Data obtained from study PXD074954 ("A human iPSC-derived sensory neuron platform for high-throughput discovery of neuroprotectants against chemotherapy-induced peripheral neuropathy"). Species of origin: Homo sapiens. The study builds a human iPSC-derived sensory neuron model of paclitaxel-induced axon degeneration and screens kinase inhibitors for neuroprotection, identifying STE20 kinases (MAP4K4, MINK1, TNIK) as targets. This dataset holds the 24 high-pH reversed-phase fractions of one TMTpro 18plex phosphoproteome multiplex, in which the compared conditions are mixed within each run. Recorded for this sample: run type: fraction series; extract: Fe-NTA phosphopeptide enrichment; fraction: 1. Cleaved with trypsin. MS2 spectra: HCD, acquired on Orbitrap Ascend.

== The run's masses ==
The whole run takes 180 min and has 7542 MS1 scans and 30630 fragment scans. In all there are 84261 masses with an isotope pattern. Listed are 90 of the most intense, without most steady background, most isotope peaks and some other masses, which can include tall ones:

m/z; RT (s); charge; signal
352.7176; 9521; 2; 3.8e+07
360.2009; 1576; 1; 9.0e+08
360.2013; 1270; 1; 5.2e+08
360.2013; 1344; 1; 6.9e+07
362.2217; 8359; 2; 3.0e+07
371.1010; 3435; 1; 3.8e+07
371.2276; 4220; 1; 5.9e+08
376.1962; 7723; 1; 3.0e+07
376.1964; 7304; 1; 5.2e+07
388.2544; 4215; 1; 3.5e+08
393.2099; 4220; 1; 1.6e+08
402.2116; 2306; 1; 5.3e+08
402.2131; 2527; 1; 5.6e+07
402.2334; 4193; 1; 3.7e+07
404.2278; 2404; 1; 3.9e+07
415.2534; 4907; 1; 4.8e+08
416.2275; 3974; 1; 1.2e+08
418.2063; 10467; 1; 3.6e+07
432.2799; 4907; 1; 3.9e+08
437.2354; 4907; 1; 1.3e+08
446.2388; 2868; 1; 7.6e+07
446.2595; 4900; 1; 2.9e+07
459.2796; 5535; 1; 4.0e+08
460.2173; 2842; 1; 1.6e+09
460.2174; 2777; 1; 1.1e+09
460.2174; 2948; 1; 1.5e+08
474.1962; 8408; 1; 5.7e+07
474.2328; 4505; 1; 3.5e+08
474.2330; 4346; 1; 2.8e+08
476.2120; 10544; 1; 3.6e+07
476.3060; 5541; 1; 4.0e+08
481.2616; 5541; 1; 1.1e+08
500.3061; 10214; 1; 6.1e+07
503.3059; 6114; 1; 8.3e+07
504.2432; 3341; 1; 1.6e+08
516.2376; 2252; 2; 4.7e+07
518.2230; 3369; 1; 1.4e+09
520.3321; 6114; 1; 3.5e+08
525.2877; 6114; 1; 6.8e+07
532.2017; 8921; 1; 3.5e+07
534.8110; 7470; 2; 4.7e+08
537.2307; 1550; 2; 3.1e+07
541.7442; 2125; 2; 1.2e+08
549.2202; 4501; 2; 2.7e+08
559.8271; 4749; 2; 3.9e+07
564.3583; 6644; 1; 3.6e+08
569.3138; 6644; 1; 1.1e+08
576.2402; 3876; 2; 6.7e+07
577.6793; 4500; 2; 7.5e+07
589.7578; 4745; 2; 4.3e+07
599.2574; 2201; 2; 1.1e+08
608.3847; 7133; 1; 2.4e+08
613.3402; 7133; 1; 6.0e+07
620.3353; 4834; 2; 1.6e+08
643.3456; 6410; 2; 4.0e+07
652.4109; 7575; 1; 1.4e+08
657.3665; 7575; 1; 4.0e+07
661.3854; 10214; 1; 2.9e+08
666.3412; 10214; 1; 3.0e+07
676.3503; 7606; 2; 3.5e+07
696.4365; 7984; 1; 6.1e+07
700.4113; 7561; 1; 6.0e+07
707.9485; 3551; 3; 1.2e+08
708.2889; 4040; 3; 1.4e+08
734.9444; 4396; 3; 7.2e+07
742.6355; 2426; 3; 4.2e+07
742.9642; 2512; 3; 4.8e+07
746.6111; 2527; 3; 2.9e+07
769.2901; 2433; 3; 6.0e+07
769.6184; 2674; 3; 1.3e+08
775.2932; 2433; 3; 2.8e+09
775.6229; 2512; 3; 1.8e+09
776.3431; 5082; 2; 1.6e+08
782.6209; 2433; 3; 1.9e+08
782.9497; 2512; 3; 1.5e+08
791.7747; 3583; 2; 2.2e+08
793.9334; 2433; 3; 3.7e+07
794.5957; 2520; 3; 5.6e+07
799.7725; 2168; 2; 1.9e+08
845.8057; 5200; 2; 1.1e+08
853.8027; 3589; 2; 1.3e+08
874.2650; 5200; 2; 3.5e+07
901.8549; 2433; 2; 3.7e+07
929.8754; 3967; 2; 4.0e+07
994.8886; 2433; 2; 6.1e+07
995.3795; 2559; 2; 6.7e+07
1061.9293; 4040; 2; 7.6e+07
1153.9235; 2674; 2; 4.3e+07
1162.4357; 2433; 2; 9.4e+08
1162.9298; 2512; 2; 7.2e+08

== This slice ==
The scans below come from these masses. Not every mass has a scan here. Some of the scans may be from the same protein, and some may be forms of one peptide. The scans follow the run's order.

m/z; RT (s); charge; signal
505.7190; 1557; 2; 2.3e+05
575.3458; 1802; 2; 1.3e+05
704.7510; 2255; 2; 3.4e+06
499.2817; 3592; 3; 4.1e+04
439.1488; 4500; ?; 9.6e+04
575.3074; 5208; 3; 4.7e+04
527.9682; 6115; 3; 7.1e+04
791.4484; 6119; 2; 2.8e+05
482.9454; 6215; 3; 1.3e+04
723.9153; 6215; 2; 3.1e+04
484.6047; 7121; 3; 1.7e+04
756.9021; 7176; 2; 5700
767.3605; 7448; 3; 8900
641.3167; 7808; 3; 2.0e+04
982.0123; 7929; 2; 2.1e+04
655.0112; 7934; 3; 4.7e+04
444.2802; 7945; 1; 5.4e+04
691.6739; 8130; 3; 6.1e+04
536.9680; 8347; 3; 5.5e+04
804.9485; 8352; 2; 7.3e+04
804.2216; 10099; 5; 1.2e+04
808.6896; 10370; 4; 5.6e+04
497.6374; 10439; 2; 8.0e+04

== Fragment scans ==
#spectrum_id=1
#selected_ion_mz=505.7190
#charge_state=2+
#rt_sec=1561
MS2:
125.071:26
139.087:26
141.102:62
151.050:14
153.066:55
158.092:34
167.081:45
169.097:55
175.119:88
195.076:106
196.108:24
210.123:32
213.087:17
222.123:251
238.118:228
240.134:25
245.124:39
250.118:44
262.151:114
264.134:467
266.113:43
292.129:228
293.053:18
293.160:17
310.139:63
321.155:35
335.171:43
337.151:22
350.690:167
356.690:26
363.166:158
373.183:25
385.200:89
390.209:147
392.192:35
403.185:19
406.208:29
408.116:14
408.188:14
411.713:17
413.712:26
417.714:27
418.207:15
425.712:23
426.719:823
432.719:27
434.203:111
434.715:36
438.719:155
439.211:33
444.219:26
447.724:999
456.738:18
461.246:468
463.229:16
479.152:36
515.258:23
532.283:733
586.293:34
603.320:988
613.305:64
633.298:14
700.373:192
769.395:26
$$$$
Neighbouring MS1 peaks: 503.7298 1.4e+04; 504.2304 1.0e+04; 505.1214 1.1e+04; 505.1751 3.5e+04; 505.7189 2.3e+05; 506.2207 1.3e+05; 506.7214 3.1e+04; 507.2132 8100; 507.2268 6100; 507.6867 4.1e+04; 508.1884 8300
Call: (ac)-TS(ph)PAAAQSR (0.98)
Source protein: Leucine-rich repeat flightless-interacting protein 1 (LRRFIP1, Q32MZ4)
Peaks accounted for: 175.119 = y1, 262.151 = y2, 390.209 = y3, 461.246 = y4, 532.283 = y5, 603.320 = y6, 700.373 = y7, 350.690 = y7^2, 408.116 = b3, 479.152 = b4, 158.092 = y1-NH3, 245.124 = y2-NH3, 373.183 = y3-NH3, 444.219 = y4-NH3, 222.123 = y4-H2O^2, 515.258 = y5-NH3, 586.293 = y6-NH3, 293.160 = y6-H2O^2, 769.395 = y8-H3PO4, 385.200 = y8-H3PO4^2, 213.087 = b2-H3PO4, 293.053 = b2-H2O, 310.139 = b3-H3PO4, 141.102 = internal PA-CO, 169.097 = internal PA, 240.134 = internal PAA

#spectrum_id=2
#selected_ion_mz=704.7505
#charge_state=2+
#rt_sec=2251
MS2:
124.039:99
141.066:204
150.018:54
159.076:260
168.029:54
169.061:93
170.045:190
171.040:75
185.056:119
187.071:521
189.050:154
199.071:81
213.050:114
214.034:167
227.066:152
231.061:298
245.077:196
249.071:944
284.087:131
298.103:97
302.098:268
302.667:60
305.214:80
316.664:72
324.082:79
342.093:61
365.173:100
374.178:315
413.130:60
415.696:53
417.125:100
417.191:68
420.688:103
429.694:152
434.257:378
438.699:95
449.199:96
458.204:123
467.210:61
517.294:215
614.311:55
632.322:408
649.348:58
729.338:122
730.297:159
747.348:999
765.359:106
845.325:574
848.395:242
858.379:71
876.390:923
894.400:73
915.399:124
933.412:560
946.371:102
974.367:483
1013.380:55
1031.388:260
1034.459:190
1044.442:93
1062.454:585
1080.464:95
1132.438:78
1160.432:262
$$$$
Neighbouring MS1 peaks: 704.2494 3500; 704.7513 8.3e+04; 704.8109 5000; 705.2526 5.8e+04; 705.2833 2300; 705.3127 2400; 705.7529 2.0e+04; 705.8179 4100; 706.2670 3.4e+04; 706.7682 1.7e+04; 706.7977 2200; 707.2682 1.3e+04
Call: (tmtpro)-ET(ph)DDEGEDD (0.99)
Source protein: Acidic leucine-rich nuclear phosphoprotein 32 family member B (ANP32B, Q92688)
Peaks accounted for: 249.071 = y2, 434.257 = b1, 730.297 = b3, 845.325 = b4, 974.367 = b5, 1031.388 = b6, 1160.432 = b7, 231.061 = y2-H2O, 417.125 = y4-H2O, 517.294 = b2-H3PO4, 632.322 = b3-H3PO4, 747.348 = b4-H3PO4, 876.390 = b5-H3PO4, 933.412 = b6-H3PO4, 1013.380 = b6-H2O, 1062.454 = b7-H3PO4, 946.371 = a5, 1132.438 = a7, 159.076 = internal EG-CO, 169.061 = internal EG-H2O, 187.071 = internal EG, 227.066 = internal DE-H2O, 245.077 = internal DE, 284.087 = internal DEG-H2O, 302.098 = internal DEG, 305.214 = intact tag

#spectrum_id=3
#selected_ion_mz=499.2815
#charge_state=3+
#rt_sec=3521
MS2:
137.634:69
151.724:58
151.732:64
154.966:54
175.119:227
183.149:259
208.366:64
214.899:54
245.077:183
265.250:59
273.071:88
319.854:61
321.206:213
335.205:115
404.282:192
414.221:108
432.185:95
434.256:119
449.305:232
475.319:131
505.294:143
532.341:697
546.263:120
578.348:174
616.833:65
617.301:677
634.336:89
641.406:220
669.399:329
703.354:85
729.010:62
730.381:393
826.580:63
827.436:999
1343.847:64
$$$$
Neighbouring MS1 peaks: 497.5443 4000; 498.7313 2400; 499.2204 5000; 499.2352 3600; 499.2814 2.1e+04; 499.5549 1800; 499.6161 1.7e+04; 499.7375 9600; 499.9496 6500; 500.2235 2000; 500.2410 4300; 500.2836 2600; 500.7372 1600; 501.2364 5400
Call: (tmtpro)-VAGHPLAQNER (0.99)
Source protein: Sorting nexin-3 (SNX3, O60493)
Peaks accounted for: 175.119 = y1, 546.263 = y4, 617.301 = y5, 730.381 = y6, 827.436 = y7, 414.221 = y7^2, 404.282 = b1, 475.319 = b2, 532.341 = b3, 669.399 = b4, 335.205 = b4^2, 641.406 = a4

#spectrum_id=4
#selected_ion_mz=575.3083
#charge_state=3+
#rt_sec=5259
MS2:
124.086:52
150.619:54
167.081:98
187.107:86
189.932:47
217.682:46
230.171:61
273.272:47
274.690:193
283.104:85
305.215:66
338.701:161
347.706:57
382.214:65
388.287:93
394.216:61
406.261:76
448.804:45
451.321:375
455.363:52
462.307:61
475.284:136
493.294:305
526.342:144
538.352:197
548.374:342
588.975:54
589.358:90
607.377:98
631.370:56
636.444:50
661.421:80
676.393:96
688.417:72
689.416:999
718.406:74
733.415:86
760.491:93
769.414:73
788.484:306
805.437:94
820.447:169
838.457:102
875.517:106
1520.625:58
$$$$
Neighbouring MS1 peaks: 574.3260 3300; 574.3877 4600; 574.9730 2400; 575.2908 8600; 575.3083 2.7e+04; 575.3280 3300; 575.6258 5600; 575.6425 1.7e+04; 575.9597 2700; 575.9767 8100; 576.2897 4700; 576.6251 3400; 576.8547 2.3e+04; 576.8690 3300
Call: (tmtpro)-TSPVVSGSS(ph)SK(tmtpro) (0.80); else (tmtpro)-TSPVVSGS(ph)SSK(tmtpro) (0.15)
Source protein: Centrosomal protein of 170 kDa (CEP170, Q5SW79)
Peaks accounted for under the best match: 451.321 = y1, 538.352 = y2, 406.261 = b1, 493.294 = b2, 689.416 = b4, 788.484 = b5, 875.517 = b6, 607.377 = y3-H3PO4, 347.706 = y4-H3PO4^2, 838.457 = y6-H3PO4, 475.284 = b2-H2O, 661.421 = a4, 760.491 = a5, 187.107 = internal VS, 305.215 = intact tag

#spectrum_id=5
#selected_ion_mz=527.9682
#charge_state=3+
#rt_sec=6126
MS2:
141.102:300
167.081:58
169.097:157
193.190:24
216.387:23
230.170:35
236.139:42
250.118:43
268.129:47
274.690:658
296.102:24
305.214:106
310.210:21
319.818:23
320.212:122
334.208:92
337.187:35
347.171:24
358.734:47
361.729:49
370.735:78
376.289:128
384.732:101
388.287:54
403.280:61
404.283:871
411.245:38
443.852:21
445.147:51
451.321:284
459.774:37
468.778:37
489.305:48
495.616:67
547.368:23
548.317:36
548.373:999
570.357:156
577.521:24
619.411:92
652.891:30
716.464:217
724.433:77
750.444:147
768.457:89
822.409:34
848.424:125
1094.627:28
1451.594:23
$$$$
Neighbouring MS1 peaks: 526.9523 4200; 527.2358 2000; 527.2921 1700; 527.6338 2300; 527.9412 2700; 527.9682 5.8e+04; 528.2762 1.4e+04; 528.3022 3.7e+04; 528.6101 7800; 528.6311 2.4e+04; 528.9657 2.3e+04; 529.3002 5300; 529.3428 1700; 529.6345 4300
Call: (tmtpro)-VPS(ph)PTPAPK(tmtpro) (0.99)
Source protein: Serine/arginine repetitive matrix protein 2 (SRRM2, Q9UQ35)
Peaks accounted for: 451.321 = y1, 548.373 = y2, 274.690 = y2^2, 619.411 = y3, 310.210 = y3^2, 716.464 = y4, 358.734 = y4^2, 404.283 = b1, 570.357 = b3-H3PO4, 768.457 = b5-H3PO4, 848.424 = b5-H2O, 376.289 = a1, 141.102 = internal PA-CO, 169.097 = internal PA, 305.214 = intact tag

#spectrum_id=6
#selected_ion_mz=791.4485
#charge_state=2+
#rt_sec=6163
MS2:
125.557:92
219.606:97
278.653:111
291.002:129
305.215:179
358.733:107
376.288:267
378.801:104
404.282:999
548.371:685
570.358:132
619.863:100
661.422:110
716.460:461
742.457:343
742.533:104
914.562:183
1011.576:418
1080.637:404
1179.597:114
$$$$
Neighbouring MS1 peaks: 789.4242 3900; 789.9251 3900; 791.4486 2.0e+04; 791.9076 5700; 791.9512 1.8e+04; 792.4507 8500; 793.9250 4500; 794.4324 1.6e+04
Same neutral mass as scan 5, in a different charge state. Recurring here: that scan's b1, y2, y4 and y4^2.
Call: (tmtpro)-VPS(ph)PTPAPK(tmtpro) (0.99)
Source protein: Serine/arginine repetitive matrix protein 2 (SRRM2, Q9UQ35)
Peaks accounted for: 548.371 = y2, 716.460 = y4, 358.733 = y4^2, 914.562 = y6, 404.282 = b1, 1080.637 = y8-H3PO4, 570.358 = b3-H3PO4, 376.288 = a1, 742.457 = parent-H3PO4^2, 305.215 = intact tag

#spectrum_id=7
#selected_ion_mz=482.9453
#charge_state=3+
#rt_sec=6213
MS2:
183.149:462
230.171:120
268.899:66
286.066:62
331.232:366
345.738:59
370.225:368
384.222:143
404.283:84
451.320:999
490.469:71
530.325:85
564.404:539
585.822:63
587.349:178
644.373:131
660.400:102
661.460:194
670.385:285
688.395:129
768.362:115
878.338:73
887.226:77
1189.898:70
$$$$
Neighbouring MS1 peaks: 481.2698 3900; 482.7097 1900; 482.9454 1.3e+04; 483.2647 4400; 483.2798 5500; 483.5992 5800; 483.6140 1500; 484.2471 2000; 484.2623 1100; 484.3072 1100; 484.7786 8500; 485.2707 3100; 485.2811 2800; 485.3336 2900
Call: (tmtpro)-VS(ph)GGTPIK(tmtpro) (0.99)
Source protein: Gamma-adducin (ADD3, Q9UEY8)
Peaks accounted for: 451.320 = y1, 564.404 = y2, 661.460 = y3, 331.232 = y3^2, 404.283 = b1, 530.325 = b3-H3PO4, 587.349 = b4-H3PO4, 688.395 = b5-H3PO4, 768.362 = b5-H2O

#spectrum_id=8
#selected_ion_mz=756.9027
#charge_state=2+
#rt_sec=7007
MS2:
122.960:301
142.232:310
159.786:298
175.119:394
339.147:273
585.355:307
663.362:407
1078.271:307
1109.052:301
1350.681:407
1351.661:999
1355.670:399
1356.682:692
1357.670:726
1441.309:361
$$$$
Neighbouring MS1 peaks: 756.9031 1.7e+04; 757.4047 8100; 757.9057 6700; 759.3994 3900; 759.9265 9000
Call: unidentified

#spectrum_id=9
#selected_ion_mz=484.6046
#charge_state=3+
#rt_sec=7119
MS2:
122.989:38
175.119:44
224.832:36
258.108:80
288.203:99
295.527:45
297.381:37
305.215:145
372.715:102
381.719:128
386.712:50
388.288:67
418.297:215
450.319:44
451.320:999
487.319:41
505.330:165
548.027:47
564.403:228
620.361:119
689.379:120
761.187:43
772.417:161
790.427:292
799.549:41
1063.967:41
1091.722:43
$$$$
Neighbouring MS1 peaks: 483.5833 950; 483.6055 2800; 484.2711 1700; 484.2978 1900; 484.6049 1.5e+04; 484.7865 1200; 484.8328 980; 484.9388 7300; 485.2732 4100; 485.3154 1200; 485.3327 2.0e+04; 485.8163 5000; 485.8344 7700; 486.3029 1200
Call: (tmtpro)-ISDS(ph)TLK(tmtpro) (0.70); else (tmtpro)-ISDST(ph)LK(tmtpro) (0.15); else (tmtpro)-LSDS(ph)TLK(tmtpro) (0.10)
Source protein: YEATS domain-containing protein 2 (YEATS2, Q9ULM3) (or a close relative)
Peaks accounted for under the best match: 451.320 = y1, 564.403 = y2, 418.297 = b1, 505.330 = b2, 620.361 = b3, 487.319 = b2-H2O, 689.379 = b4-H3PO4, 790.427 = b5-H3PO4, 305.215 = intact tag

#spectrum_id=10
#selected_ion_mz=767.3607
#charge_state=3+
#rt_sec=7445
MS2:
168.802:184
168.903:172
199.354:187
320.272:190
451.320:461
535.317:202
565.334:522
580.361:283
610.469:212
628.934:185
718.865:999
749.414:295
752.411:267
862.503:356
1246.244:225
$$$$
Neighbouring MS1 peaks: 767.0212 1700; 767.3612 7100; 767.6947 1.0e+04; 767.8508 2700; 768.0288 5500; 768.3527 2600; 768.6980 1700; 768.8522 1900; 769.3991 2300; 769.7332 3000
Call: (tmtpro)-M(ox)LPSLQES(ph)M(ox)DGDEK(tmtpro) (0.90)
Source protein: Protein Njmu-R1 (C17orf75, Q9HAS0)
Peaks accounted for: 451.320 = y1, 580.361 = y2, 752.411 = y4, 565.334 = b2, 749.414 = b4, 862.503 = b5

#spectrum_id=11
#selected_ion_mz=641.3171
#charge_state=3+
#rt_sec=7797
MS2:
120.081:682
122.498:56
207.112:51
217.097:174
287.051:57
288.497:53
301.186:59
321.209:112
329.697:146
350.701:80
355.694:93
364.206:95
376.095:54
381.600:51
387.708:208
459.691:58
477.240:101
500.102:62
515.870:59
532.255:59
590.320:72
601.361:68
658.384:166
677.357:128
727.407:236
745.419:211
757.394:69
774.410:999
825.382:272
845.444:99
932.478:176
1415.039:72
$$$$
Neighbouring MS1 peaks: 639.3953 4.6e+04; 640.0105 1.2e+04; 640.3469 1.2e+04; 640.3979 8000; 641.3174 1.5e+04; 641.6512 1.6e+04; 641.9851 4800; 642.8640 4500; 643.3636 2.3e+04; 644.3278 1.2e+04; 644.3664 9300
Call: (tmtpro)-LS(ph)NGSFSAPSLTNSR (0.99)
Source protein: Serine/threonine-protein kinase D3 (PRKD3, O94806)
Peaks accounted for: 477.240 = y4, 590.320 = y5, 677.357 = y6, 774.410 = y7, 387.708 = y7^2, 845.444 = y8, 932.478 = y9, 601.361 = b3-H3PO4, 658.384 = b4-H3PO4, 745.419 = b5-H3PO4, 825.382 = b5-H2O, 120.081 = F immonium

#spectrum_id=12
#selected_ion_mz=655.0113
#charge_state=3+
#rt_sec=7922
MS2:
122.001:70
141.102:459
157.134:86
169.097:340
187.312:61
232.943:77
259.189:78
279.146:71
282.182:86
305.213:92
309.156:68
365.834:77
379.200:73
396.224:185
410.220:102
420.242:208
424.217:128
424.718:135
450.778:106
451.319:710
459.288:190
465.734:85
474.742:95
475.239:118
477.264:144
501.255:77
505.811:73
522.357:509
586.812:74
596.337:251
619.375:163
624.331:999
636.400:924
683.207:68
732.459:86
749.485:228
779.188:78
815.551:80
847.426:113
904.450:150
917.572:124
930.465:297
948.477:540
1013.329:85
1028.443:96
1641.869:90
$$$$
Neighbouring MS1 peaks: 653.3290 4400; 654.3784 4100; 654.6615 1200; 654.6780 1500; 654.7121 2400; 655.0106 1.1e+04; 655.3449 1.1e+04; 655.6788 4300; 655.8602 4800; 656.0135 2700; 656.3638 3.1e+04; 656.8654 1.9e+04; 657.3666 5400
Call: (tmtpro)-DGFPS(ph)GTPALNAK(tmtpro) (0.98)
Source protein: Serine/threonine-protein kinase PAK 2 (PAK2, Q13177)
Peaks accounted for: 451.319 = y1, 522.357 = y2, 636.400 = y3, 749.485 = y4, 917.572 = y6, 459.288 = y6^2, 420.242 = b1, 477.264 = b2, 624.331 = b3, 619.375 = y3-NH3, 732.459 = y4-NH3, 450.778 = y6-NH3^2, 847.426 = b6-H3PO4, 948.477 = b7-H3PO4, 1028.443 = b7-H2O, 596.337 = a3, 141.102 = internal PA-CO, 169.097 = internal PA, 282.182 = internal PAL, 396.224 = internal PALN, 305.213 = intact tag

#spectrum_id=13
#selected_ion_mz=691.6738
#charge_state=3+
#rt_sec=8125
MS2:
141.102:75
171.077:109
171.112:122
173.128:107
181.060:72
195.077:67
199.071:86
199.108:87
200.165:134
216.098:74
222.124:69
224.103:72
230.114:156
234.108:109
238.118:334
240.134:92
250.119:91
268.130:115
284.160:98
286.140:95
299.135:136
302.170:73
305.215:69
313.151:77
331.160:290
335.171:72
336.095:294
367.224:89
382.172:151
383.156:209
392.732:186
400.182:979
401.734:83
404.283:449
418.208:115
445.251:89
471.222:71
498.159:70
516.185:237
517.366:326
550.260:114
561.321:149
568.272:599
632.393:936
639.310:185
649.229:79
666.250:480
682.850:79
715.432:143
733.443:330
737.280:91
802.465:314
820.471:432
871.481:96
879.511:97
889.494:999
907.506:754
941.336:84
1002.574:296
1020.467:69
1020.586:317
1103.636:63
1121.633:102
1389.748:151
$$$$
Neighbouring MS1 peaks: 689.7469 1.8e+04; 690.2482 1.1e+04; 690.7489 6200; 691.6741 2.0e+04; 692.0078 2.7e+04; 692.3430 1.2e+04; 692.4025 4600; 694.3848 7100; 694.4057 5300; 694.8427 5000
Call: (tmtpro)-VLDTSSLTQSAPAS(ph)PTN (0.99)
Source protein: Regulatory-associated protein of mTOR (RPTOR, Q8N122)
Peaks accounted for: 234.108 = y2, 331.160 = y3, 498.159 = y4, 666.250 = y6, 737.280 = y7, 404.283 = b1, 517.366 = b2, 632.393 = b3, 733.443 = b4, 820.471 = b5, 907.506 = b6, 1020.586 = b7, 1121.633 = b8, 216.098 = y2-H2O, 313.151 = y3-H2O, 400.182 = y4-H3PO4, 471.222 = y5-H3PO4, 568.272 = y6-H3PO4, 639.310 = y7-H3PO4, 715.432 = b4-H2O, 802.465 = b5-H2O, 889.494 = b6-H2O, 1002.574 = b7-H2O, 1389.748 = b11-H2O, 879.511 = a6, 171.112 = internal PT-CO, 199.108 = internal PT, 230.114 = internal TQ, 240.134 = internal APA, 284.160 = internal SLT-H2O, 302.170 = internal SLT, 336.095 = internal PAS(ph), 305.215 = intact tag

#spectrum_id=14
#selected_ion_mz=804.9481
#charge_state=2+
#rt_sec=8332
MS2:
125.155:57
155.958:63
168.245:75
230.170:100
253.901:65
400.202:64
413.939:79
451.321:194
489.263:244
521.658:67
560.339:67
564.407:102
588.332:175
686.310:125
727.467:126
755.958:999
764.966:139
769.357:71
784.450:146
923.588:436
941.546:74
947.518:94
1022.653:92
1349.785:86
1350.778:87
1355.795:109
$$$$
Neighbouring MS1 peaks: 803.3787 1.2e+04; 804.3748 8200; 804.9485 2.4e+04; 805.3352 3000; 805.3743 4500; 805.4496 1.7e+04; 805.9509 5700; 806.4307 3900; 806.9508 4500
Call: (tmtpro)-S(ph)DVPVYLK(tmtpro) (0.99)
Source protein: Centrosomal protein of 170 kDa (CEP170, Q5SW79)
Peaks accounted for: 451.321 = y1, 564.407 = y2, 727.467 = y3, 923.588 = y5, 1022.653 = y6, 686.310 = b3, 560.339 = y7-H2O^2, 489.263 = b2-H3PO4, 588.332 = b3-H3PO4, 784.450 = b5-H3PO4, 947.518 = b6-H3PO4, 755.958 = parent-H3PO4^2

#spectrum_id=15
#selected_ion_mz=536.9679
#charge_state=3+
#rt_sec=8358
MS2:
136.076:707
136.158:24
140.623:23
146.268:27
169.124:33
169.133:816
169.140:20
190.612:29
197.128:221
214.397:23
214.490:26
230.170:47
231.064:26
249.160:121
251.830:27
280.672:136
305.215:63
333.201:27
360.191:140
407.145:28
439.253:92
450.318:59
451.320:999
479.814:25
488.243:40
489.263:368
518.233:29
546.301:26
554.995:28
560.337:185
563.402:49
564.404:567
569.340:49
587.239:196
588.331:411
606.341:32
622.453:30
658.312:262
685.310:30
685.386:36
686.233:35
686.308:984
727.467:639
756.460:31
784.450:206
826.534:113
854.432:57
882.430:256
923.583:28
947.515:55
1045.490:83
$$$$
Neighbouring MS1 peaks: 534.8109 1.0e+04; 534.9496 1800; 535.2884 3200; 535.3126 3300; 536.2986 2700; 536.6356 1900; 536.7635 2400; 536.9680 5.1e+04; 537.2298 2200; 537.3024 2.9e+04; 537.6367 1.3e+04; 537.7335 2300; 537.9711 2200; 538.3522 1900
Same neutral mass as scan 14, at another charge and at about the same time. Shared peaks include scan 14's b3, y1, y2, y3 and y5.
Call: (tmtpro)-S(ph)DVPVYLK(tmtpro) (0.99)
Source protein: Centrosomal protein of 170 kDa (CEP170, Q5SW79)
Peaks accounted for: 451.320 = y1, 564.404 = y2, 727.467 = y3, 826.534 = y4, 923.583 = y5, 569.340 = y7^2, 587.239 = b2, 686.308 = b3, 882.430 = b5, 1045.490 = b6, 560.337 = y7-H2O^2, 489.263 = b2-H3PO4, 588.331 = b3-H3PO4, 685.386 = b4-H3PO4, 784.450 = b5-H3PO4, 947.515 = b6-H3PO4, 658.312 = a3, 854.432 = a5, 169.133 = internal VP-CO, 197.128 = internal VP, 360.191 = internal PVY, 136.076 = Y immonium, 305.215 = intact tag

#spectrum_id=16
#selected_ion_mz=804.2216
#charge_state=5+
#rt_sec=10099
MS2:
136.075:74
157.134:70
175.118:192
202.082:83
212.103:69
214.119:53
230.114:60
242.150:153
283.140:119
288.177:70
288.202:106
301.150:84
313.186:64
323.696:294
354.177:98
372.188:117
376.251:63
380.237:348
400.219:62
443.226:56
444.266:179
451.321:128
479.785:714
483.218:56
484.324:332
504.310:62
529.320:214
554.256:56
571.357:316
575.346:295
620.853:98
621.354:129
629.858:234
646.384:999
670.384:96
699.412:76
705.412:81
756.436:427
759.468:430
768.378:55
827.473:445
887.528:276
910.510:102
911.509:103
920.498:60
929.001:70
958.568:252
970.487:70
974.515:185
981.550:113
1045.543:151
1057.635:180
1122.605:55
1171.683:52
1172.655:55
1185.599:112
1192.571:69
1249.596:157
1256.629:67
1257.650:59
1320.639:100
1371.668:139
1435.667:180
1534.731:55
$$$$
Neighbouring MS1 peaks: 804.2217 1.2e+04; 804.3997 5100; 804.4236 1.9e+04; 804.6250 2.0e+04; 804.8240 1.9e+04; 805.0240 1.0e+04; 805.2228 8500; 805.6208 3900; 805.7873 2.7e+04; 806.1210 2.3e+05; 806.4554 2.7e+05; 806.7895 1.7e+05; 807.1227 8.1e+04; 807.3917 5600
Call: (tmtpro)-AQAALQAVNSVQSGNLALAASAAAVDAGM(ox)AM(ox)AGQSPVLR (0.99)
Source protein: Polypyrimidine tract-binding protein 1 (PTBP1, P26599)
Peaks accounted for: 175.118 = y1, 288.202 = y2, 484.324 = y4, 571.357 = y5, 699.412 = y6, 756.436 = y7, 827.473 = y8, 974.515 = y9, 1045.543 = y10, 1192.571 = y11, 1249.596 = y12, 1320.639 = y13, 1435.667 = y14, 1534.731 = y15, 376.251 = b1, 504.310 = b2, 575.346 = b3, 646.384 = b4, 759.468 = b5, 887.528 = b6, 958.568 = b7, 1057.635 = b8, 1171.683 = b9, 910.510 = y9-CH4SO, 981.550 = y10-CH4SO, 1185.599 = y25-H2O^2, 1371.668 = y29-NH3^2, 202.082 = internal NS, 212.103 = internal AAS-H2O, 214.119 = internal VN, 230.114 = internal AAS, 242.150 = internal LQ, 283.140 = internal VNS-H2O, 301.150 = internal VNS, 313.186 = internal ALQ, 372.188 = internal AVNS, 400.219 = internal VNSV, 911.509 = y9-CH4SO 13C

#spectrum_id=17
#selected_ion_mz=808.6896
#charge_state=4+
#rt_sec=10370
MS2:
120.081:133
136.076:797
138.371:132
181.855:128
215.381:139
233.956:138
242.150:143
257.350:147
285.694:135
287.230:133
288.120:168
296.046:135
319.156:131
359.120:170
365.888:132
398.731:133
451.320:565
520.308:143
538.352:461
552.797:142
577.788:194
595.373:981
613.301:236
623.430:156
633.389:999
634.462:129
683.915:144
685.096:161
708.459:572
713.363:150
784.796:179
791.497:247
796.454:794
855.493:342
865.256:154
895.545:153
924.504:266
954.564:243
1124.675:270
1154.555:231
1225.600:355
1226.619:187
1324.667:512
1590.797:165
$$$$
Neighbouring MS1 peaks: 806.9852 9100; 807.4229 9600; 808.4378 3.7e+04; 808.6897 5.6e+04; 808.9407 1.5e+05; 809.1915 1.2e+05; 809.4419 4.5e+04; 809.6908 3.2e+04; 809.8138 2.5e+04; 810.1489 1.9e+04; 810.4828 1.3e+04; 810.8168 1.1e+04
Call: (tmtpro)-TNLYQDDAVTGEAAGLALGLVM(ox)LGSK(tmtpro) (0.99)
Source protein: 26S proteasome non-ATPase regulatory subunit 1 (PSMD1, Q99460)
Peaks accounted for: 451.320 = y1, 538.352 = y2, 595.373 = y3, 708.459 = y4, 855.493 = y5, 954.564 = y6, 1124.675 = y8, 520.308 = b2, 633.389 = b3, 796.454 = b4, 924.504 = b5, 1154.555 = b7, 1225.600 = b8, 1324.667 = b9, 791.497 = y5-CH4SO, 242.150 = internal AGL, 288.120 = internal TGE, 359.120 = internal QDD, 136.076 = Y immonium

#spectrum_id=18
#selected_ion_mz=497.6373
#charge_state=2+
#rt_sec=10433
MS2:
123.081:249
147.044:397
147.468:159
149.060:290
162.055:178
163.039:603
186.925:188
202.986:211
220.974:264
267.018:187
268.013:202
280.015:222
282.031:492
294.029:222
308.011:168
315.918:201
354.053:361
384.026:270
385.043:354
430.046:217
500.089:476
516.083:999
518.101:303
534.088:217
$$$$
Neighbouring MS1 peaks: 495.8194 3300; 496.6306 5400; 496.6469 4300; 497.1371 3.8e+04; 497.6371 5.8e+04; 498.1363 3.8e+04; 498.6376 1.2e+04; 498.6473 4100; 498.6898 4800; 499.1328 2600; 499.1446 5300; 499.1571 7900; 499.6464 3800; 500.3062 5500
Call: none found

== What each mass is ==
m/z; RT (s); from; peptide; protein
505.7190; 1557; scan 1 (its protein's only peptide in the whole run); (ac)-TS(ph)PAAAQSR; LRRFIP1 (rests on one peptide)
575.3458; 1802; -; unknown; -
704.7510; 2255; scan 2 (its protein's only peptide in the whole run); (tmtpro)-ET(ph)DDEGEDD; ANP32B (rests on one peptide)
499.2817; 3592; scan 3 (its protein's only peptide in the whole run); (tmtpro)-VAGHPLAQNER; SNX3 (rests on one peptide)
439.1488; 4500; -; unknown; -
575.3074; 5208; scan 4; (tmtpro)-TSPVVSGSS(ph)SK(tmtpro) (site uncertain); CEP170
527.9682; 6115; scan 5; (tmtpro)-VPS(ph)PTPAPK(tmtpro); SRRM2
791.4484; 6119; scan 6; (tmtpro)-VPS(ph)PTPAPK(tmtpro); SRRM2
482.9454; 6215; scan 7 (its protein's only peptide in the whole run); (tmtpro)-VS(ph)GGTPIK(tmtpro); ADD3 (rests on one peptide)
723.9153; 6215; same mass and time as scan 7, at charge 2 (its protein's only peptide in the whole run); (tmtpro)-VS(ph)GGTPIK(tmtpro); ADD3 (rests on one peptide)
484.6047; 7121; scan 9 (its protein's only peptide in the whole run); (tmtpro)-ISDS(ph)TLK(tmtpro) (site uncertain); YEATS2 (or a close relative) (rests on one peptide)
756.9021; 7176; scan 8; unknown; -
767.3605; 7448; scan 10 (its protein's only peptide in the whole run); (tmtpro)-M(ox)LPSLQES(ph)M(ox)DGDEK(tmtpro); C17orf75 (rests on one peptide)
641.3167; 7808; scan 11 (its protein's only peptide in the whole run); (tmtpro)-LS(ph)NGSFSAPSLTNSR; PRKD3 (rests on one peptide)
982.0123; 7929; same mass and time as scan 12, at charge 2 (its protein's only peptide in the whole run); (tmtpro)-DGFPS(ph)GTPALNAK(tmtpro); PAK2 (rests on one peptide)
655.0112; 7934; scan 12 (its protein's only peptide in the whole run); (tmtpro)-DGFPS(ph)GTPALNAK(tmtpro); PAK2 (rests on one peptide)
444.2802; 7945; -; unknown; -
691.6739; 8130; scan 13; (tmtpro)-VLDTSSLTQSAPAS(ph)PTN; RPTOR
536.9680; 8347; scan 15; (tmtpro)-S(ph)DVPVYLK(tmtpro); CEP170
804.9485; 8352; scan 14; (tmtpro)-S(ph)DVPVYLK(tmtpro); CEP170
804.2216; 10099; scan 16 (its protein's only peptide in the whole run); (tmtpro)-AQAALQAVNSVQSGNLALAASAAAVDAGM(ox)AM(ox)AGQSPVLR; PTBP1 (rests on one peptide)
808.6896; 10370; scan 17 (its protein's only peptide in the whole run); (tmtpro)-TNLYQDDAVTGEAAGLALGLVM(ox)LGSK(tmtpro); PSMD1 (rests on one peptide)
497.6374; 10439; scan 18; unknown; -

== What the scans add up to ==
- Scans 4, 14 and 15: 2 peptides of Centrosomal protein of 170 kDa (CEP170, Q5SW79). These scans cover residues 359-366 and 1078-1088 of its 1584 residues.